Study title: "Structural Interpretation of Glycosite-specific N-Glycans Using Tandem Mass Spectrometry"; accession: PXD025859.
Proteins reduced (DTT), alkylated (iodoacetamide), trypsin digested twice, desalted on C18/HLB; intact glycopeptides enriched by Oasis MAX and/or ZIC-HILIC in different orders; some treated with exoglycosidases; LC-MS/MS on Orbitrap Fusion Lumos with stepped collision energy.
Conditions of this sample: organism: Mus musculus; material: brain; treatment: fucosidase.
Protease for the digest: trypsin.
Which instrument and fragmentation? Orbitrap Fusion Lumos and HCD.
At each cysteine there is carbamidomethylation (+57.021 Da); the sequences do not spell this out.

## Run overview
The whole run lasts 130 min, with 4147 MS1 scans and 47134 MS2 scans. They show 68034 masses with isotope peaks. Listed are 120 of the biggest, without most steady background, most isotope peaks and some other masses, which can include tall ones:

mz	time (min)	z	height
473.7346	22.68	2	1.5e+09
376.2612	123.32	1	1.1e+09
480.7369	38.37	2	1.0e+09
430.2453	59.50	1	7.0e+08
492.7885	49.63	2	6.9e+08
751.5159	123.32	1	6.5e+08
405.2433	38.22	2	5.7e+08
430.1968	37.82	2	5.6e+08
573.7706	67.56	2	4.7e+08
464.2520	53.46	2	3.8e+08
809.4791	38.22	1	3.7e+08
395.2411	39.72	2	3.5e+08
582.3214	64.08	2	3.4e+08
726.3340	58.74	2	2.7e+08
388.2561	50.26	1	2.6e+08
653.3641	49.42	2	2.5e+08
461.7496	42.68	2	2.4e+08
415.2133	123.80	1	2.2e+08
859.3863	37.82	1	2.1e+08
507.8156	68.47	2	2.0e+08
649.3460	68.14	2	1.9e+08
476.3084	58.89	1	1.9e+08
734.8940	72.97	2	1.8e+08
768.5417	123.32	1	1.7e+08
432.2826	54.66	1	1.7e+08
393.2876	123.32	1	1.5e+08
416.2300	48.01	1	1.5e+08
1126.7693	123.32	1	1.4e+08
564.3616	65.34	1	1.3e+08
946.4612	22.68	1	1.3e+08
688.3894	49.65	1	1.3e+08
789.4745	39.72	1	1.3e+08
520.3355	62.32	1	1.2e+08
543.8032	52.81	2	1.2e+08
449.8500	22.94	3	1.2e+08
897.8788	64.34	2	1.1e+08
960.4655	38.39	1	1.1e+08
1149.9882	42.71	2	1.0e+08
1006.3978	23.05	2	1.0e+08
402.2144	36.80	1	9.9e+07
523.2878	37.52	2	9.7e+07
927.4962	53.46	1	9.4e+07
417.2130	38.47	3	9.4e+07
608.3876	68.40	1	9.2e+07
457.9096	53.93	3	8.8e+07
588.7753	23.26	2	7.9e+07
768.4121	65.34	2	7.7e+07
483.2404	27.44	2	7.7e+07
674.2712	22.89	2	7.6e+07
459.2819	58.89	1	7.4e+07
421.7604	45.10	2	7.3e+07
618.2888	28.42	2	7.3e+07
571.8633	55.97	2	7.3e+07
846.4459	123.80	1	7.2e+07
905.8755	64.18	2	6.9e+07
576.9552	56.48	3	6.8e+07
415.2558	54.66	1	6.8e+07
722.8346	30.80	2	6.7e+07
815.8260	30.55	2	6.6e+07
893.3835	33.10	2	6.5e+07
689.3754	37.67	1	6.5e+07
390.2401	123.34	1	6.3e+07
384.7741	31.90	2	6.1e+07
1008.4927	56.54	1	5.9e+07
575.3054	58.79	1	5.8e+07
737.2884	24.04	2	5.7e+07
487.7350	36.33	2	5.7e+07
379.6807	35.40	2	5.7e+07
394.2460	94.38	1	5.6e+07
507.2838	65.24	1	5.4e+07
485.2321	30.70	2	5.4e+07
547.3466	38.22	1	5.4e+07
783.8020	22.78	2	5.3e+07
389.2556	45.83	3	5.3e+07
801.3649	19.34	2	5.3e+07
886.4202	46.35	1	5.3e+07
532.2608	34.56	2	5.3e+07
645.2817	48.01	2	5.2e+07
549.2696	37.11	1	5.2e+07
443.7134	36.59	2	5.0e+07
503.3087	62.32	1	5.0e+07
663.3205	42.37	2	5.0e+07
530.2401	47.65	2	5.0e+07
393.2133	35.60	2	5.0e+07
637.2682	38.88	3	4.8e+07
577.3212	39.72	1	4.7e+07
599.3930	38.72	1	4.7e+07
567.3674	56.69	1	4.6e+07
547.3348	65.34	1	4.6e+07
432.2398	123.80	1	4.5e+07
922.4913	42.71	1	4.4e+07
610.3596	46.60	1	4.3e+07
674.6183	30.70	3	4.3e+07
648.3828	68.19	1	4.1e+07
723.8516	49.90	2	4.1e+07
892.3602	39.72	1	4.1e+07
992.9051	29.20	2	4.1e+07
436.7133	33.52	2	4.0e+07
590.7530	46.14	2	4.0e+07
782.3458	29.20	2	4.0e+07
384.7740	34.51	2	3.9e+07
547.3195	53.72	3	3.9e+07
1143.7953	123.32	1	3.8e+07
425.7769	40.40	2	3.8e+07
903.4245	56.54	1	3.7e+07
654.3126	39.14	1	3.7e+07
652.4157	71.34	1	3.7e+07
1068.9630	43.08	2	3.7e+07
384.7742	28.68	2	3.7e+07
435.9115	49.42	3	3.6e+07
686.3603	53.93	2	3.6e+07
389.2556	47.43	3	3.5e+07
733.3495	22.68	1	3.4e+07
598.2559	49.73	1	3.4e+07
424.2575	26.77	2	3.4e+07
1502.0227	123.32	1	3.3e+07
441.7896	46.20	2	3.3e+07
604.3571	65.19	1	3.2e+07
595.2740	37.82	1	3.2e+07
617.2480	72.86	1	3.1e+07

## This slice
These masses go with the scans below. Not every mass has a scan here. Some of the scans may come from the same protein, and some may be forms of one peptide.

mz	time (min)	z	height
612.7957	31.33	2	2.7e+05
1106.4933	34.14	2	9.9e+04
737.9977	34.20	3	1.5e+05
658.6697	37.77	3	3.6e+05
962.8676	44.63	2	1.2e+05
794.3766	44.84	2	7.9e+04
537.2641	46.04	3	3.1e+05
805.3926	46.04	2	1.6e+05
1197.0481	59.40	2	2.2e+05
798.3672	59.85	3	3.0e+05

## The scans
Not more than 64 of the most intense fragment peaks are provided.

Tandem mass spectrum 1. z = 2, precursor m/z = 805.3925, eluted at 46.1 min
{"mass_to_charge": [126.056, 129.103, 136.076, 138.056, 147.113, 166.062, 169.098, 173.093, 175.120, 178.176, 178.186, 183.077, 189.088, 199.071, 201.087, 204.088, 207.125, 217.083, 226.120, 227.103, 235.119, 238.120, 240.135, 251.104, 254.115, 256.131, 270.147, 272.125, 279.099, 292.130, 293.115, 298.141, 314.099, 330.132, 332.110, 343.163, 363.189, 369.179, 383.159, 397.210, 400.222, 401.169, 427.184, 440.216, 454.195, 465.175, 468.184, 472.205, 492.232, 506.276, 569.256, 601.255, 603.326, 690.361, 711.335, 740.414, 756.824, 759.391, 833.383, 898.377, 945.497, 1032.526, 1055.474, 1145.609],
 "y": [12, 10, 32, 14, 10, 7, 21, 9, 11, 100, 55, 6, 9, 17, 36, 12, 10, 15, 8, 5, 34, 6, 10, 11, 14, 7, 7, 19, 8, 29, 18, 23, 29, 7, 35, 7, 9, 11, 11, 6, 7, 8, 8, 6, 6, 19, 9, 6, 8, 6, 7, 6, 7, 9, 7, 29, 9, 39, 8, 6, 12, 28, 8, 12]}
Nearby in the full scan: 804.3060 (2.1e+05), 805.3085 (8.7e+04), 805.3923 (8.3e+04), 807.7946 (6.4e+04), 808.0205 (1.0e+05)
Suggested sequence: DDPHLSSVPAVESEK - secure, 99%
From: Spliceosome-associated protein CWC27 homolog (Cwc27, Q3TKY6)
Fragment annotation:
y1-H2O: 129.103
y1: 147.113
y3: 363.189
b4: 465.175
y4: 492.232
y13^2: 690.361
y7: 759.391
b8-H2O: 833.383
y9: 945.497
y10: 1032.526
y11: 1145.609

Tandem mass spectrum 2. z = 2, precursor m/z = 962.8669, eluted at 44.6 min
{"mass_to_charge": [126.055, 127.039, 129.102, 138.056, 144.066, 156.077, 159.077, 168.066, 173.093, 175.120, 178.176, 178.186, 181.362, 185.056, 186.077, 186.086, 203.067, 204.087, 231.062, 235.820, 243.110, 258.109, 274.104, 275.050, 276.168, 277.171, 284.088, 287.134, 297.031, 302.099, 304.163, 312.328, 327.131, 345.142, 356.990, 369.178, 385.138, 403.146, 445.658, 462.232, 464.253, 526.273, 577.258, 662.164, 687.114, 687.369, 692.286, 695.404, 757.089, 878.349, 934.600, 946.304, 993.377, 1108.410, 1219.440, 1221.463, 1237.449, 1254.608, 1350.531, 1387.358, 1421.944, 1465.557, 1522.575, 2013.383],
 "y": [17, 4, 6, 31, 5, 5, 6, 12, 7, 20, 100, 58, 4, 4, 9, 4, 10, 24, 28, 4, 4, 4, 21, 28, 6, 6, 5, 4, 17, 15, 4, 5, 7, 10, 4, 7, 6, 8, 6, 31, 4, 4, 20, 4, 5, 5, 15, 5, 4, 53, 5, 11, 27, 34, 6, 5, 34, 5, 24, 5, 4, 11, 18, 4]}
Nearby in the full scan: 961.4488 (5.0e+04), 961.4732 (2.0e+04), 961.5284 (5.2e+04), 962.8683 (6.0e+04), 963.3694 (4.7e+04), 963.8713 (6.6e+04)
Suggested sequence: DDATGDLEDDGEDDSAER - secure, 99%
From: Spliceosome-associated protein CWC27 homolog (Cwc27, Q3TKY6)
Fragment annotation:
internal-TG: 159.077
internal-AT: 173.093
y1: 175.120
a2: 203.067
b2: 231.062
a3: 274.104
b3-H2O: 284.088
y2-NH3: 287.134
b3: 302.099
y2: 304.163
internal-DATG: 345.142
b4-H2O: 385.138
b4: 403.146
y4: 462.232
y5: 577.258
y6: 692.286
y8: 878.349
y9: 993.377
y10: 1108.410
y11-H2O: 1219.440
y11: 1237.449
y12: 1350.531
y13: 1465.557
y14: 1522.575

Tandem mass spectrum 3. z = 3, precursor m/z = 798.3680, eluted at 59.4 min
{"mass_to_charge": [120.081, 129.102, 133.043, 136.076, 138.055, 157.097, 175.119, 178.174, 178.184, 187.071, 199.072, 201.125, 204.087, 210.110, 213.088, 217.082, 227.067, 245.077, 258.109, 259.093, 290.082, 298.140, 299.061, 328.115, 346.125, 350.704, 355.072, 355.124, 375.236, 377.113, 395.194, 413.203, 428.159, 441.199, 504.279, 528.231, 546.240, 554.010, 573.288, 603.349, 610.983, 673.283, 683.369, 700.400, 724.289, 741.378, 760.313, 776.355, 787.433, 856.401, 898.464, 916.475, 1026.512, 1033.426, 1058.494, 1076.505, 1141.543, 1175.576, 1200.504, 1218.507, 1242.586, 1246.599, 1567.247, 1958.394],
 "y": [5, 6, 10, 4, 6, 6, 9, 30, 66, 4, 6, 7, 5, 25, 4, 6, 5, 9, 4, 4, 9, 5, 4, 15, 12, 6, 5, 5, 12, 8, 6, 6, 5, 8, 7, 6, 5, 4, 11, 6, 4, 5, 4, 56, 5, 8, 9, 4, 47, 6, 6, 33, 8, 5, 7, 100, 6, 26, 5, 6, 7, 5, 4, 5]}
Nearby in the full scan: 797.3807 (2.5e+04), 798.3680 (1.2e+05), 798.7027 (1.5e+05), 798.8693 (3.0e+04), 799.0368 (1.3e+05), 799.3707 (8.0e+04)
Suggested sequence: EDTLSTGAEENAVCESPVETVR - secure, 99%
From: Breast carcinoma-amplified sequence 1 homolog (Bcas1, Q80YN3)
Fragment annotation:
Imm-C(cam): 133.043
y1: 175.119
internal-LS: 201.125
a2: 217.082
b2-H2O: 227.067
b2: 245.077
internal-GAE: 258.109
internal-EE: 259.093
internal-CE: 290.082
b3-H2O: 328.115
b3: 346.125
y6^2: 350.704
y3: 375.236
internal-CES: 377.113
internal-ESPV: 413.203
b4-H2O: 441.199
y4: 504.279
b5-H2O: 528.231
b5: 546.240
y5: 603.349
y6-NH3: 683.369
y6: 700.400
y7: 787.433
y8-H2O: 898.464
y8: 916.475
b10: 1033.426
y9-H2O: 1058.494
y9: 1076.505
y10: 1175.576
b12-H2O: 1200.504
b12: 1218.507

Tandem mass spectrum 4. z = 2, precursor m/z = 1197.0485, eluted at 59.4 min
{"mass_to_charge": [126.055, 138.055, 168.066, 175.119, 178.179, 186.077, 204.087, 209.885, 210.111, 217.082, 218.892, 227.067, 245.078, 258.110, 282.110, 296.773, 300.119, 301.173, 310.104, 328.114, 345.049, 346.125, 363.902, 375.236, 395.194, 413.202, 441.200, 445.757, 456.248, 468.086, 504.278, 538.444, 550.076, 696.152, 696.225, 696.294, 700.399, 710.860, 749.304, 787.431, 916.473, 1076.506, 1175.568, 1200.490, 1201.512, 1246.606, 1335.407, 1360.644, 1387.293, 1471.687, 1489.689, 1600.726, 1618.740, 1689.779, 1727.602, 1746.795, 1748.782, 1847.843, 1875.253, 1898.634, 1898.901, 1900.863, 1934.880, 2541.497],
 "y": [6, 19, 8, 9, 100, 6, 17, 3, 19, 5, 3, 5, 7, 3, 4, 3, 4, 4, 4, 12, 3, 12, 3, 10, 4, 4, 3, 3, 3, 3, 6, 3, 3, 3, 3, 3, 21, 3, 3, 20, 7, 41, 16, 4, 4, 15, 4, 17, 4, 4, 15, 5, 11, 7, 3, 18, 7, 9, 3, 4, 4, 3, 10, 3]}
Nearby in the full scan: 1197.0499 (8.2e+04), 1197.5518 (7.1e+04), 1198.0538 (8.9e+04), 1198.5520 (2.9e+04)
Same neutral mass as scan 3, in a different charge state and at about the same time. Recurring here: that scan's y1, y3, y4, y6, y7, y8, y9 and y10.
Suggested sequence: EDTLSTGAEENAVCESPVETVR - secure, 99%
From: Breast carcinoma-amplified sequence 1 homolog (Bcas1, Q80YN3)
Fragment annotation:
y1: 175.119
a2: 217.082
b2-H2O: 227.067
b2: 245.078
internal-GAE: 258.110
b3-H2O: 328.114
b3: 346.125
y3: 375.236
internal-ESPV: 413.202
b4-H2O: 441.200
y4: 504.278
y6: 700.399
y7: 787.431
y8: 916.473
y9: 1076.506
y10: 1175.568
b12-H2O: 1200.490
y11: 1246.606
y12: 1360.644
y13-H2O: 1471.687
y13: 1489.689
y14-H2O: 1600.726
y14: 1618.740
y15: 1689.779
y16: 1746.795
y17: 1847.843
y18: 1934.880

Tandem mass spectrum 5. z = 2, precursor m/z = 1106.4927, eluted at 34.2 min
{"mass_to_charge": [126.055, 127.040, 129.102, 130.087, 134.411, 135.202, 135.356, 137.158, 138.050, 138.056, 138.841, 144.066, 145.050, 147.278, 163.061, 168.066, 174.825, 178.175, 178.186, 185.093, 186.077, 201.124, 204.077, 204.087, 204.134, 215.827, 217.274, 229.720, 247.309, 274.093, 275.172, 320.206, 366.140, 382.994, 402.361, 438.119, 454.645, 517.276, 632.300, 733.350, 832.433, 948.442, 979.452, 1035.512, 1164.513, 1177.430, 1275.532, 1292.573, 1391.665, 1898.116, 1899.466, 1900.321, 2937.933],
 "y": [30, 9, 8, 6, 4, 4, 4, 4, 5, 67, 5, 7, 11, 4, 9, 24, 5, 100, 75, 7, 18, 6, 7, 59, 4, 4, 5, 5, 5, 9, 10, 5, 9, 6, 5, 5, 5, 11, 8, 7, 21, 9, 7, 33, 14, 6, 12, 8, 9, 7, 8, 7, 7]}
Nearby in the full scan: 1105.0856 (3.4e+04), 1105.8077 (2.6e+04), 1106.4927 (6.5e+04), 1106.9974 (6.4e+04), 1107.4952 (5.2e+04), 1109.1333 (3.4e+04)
Suggested sequence: VETTTECVQTDSQTDNQAGK - probable, 90%
From: High affinity cAMP-specific and IBMX-insensitive 3',5'-cyclic phosphodiesterase 8A (Pde8a, O88502)
Fragment annotation:
y1-H2O: 129.102
y1-NH3: 130.087
a2: 201.124
y2: 204.134
y3: 275.172
y5: 517.276
y6: 632.300
y7: 733.350
y9: 948.442
y11: 1164.513
y12: 1292.573

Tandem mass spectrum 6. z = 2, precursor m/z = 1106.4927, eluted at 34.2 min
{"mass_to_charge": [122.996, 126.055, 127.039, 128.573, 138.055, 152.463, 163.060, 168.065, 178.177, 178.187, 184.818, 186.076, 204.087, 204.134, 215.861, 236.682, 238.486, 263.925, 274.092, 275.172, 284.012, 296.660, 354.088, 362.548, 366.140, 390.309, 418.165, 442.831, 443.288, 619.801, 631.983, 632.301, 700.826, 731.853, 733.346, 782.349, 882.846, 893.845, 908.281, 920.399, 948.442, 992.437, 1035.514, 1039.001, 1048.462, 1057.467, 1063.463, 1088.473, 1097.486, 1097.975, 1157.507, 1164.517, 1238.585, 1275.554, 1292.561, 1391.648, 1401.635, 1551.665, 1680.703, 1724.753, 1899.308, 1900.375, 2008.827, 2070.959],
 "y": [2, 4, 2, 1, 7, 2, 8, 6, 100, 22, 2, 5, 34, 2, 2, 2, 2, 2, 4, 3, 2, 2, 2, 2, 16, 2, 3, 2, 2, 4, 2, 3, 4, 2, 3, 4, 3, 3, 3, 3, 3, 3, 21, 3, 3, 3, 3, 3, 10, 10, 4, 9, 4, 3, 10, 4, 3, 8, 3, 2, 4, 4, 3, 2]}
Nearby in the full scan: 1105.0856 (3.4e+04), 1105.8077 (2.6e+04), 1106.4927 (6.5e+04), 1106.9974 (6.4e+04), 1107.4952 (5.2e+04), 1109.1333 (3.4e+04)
Same precursor as scan 5 and at about the same time. The peaks in common include that scan's y2, y3, y6, y7, y9, y11 and y12.
Suggested sequence: VETTTECVQTDSQTDNQAGK - secure, 99%
From: High affinity cAMP-specific and IBMX-insensitive 3',5'-cyclic phosphodiesterase 8A (Pde8a, O88502)
Fragment annotation:
y2: 204.134
y3: 275.172
y6: 632.301
y7: 733.346
b8: 920.399
y9: 948.442
y18^2: 992.437
b9: 1048.462
y10: 1063.463
prec-H2O^2: 1097.486
prec-NH3^2: 1097.975
y11: 1164.517
y12-NH3: 1275.554
y12: 1292.561
y13: 1391.648
y14: 1551.665
y15: 1680.703
b18: 2008.827

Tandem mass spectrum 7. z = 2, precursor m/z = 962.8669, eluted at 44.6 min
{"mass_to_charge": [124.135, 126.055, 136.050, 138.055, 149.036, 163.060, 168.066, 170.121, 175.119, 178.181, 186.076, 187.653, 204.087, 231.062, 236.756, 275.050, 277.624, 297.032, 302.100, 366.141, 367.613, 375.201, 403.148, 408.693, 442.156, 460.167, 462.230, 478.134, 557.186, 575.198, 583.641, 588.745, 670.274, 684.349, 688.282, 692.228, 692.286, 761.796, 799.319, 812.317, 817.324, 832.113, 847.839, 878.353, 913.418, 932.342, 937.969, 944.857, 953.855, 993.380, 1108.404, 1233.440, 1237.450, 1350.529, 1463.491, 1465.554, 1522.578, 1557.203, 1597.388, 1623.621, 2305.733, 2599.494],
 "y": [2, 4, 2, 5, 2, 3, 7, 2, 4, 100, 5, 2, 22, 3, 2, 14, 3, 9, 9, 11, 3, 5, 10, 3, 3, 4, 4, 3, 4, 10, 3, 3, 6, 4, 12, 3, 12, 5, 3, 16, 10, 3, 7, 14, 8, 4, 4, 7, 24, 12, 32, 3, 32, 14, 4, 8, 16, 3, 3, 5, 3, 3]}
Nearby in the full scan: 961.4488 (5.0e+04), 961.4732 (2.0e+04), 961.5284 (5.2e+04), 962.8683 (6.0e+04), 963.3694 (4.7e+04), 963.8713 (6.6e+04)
Same precursor as scan 2 and at about the same time. Shared peaks include scan 2's y6, y8, y9, y10, y11, y12, y13 and y14.
Suggested sequence: DDATGDLEDDGEDDSAER - secure, 99%
From: Spliceosome-associated protein CWC27 homolog (Cwc27, Q3TKY6)
Fragment annotation:
y1: 175.119
b2: 231.062
b3: 302.100
y3: 375.201
b4: 403.148
b5-H2O: 442.156
b5: 460.167
y4: 462.230
b6-H2O: 557.186
b6: 575.198
b7-H2O: 670.274
b7: 688.282
y6: 692.286
y14^2: 761.796
b8-H2O: 799.319
y15^2: 812.317
b8: 817.324
y16^2: 847.839
y8: 878.353
b9: 932.342
prec-H2O^2: 953.855
y9: 993.380
y10: 1108.404
b12: 1233.440
y11: 1237.450
y12: 1350.529
b14: 1463.491
y13: 1465.554
y14: 1522.578
y15: 1623.621

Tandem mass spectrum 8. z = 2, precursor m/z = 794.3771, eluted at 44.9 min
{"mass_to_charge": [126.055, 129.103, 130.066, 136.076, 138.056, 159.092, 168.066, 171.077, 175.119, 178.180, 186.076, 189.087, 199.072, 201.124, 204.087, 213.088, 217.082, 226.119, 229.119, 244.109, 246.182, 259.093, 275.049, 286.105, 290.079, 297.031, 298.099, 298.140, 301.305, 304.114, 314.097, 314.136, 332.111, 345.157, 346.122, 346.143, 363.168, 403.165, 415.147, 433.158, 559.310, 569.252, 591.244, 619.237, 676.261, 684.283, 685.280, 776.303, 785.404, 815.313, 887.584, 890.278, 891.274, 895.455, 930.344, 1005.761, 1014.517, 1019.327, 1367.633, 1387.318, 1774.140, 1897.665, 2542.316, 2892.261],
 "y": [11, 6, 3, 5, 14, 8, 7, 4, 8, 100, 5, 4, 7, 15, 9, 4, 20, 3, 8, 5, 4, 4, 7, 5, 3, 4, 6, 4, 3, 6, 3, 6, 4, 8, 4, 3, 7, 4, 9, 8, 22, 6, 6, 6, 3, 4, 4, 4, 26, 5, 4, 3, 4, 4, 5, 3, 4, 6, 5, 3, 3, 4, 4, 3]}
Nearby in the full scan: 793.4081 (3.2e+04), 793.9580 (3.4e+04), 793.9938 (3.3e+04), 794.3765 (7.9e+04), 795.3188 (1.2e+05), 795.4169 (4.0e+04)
Suggested sequence: DLSEETQPEPTDVK - probable, 85% / another sequence or form - outside chance, 15%
From: Breast carcinoma-amplified sequence 1 homolog (Bcas1, Q80YN3)
Fragment annotation:
y1-H2O: 129.103
a2: 201.124
b2: 229.119
y2: 246.182
b3-H2O: 298.140
y5: 559.310
y7: 785.404
y8-H2O: 895.455
y9: 1014.517

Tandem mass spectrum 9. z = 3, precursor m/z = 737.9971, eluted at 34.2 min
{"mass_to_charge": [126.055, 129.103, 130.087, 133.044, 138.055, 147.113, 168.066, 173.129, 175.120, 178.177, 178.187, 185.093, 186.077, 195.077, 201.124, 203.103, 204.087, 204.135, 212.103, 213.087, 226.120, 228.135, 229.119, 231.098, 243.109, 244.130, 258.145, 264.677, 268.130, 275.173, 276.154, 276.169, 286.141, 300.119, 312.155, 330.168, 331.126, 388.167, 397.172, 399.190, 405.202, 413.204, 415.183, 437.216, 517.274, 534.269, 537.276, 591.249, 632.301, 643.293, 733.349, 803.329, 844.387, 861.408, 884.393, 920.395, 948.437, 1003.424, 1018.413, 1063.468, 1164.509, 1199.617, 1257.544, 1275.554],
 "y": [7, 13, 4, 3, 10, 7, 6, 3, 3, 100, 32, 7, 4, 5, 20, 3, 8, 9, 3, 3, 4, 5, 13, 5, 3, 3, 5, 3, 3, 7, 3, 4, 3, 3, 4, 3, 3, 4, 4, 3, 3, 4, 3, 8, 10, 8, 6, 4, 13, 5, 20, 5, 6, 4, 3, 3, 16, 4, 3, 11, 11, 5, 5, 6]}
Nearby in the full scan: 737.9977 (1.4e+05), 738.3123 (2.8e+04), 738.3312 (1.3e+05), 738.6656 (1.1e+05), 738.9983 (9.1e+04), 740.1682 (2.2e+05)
Same neutral mass as scan 5, in a different charge state and at about the same time. Shared peaks include scan 5's y2, y3, y5, y6, y7, y9 and y11.
Suggested sequence: VETTTECVQTDSQTDNQAGK - secure, 99%
From: High affinity cAMP-specific and IBMX-insensitive 3',5'-cyclic phosphodiesterase 8A (Pde8a, O88502)
Fragment annotation:
y1-H2O: 129.103
y1-NH3: 130.087
Imm-C(cam): 133.044
y1: 147.113
a2: 201.124
y2: 204.135
b2: 229.119
y3-NH3: 258.145
y3: 275.173
b3-H2O: 312.155
b3: 330.168
internal-DSQ: 331.126
internal-CVQ: 388.167
b4-H2O: 413.204
y5: 517.274
y6: 632.301
b6-H2O: 643.293
y7: 733.349
b7-H2O: 803.329
y8-NH3: 844.387
y8: 861.408
y9: 948.437
y10: 1063.468
y11: 1164.509
y12-NH3: 1275.554

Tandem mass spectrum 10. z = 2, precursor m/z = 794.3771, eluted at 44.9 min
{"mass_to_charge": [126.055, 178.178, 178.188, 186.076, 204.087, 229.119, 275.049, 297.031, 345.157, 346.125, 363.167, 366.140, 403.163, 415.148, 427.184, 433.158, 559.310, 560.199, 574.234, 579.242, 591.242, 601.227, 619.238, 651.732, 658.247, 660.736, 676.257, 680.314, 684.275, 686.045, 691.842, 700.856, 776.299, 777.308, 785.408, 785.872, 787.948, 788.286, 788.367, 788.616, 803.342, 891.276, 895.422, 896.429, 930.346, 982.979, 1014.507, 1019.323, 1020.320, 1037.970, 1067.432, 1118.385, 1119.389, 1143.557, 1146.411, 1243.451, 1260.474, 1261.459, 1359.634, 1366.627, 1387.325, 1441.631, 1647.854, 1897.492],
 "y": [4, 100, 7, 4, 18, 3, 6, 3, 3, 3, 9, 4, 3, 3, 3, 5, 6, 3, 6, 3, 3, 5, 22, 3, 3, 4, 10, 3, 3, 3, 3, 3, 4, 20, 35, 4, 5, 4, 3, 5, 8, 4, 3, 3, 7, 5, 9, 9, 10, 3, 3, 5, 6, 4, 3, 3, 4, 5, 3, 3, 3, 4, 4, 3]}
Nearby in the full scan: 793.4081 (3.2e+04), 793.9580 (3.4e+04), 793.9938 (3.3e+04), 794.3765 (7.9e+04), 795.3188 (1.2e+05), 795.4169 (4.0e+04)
Same precursor as scan 8 and at about the same time. Shared peaks include scan 8's b2, y5, y7 and y9.
Suggested sequence: DLSEETQPEPTDVK - favoured, 80% / another sequence or form - outside chance, 20%
From: Breast carcinoma-amplified sequence 1 homolog (Bcas1, Q80YN3), if the peptide is right
Fragment annotation:
b2: 229.119
internal-SEE: 346.125
b4-H2O: 427.184
y5: 559.310
b5: 574.234
y12^2: 680.314
y7: 785.408
prec-NH3^2: 785.872
b7: 803.342
y8-NH3: 896.429
y9: 1014.507
y10: 1143.557
y12: 1359.634
b13: 1441.631

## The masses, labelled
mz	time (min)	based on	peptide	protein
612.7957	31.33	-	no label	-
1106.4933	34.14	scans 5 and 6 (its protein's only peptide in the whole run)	VETTTECVQTDSQTDNQAGK	Pde8a (rests on one peptide)
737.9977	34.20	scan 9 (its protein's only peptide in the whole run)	VETTTECVQTDSQTDNQAGK	Pde8a (rests on one peptide)
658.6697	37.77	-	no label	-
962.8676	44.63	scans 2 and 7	DDATGDLEDDGEDDSAER	Cwc27
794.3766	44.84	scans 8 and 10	DLSEETQPEPTDVK	Bcas1
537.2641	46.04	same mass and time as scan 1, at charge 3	DDPHLSSVPAVESEK	Cwc27
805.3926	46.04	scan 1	DDPHLSSVPAVESEK	Cwc27
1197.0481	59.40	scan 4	EDTLSTGAEENAVCESPVETVR	Bcas1
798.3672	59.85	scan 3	EDTLSTGAEENAVCESPVETVR	Bcas1

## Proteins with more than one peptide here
- Scans 1, 2 and 7: 2 peptides of Spliceosome-associated protein CWC27 homolog (Cwc27, Q3TKY6). These scans cover residues 238-270 of its 469 residues.
- Scans 3, 4 and 8: 2 peptides of Breast carcinoma-amplified sequence 1 homolog (Bcas1, Q80YN3). These scans cover residues 428-449 and 461-474 of its 633 residues. Scan 10 may belong here too.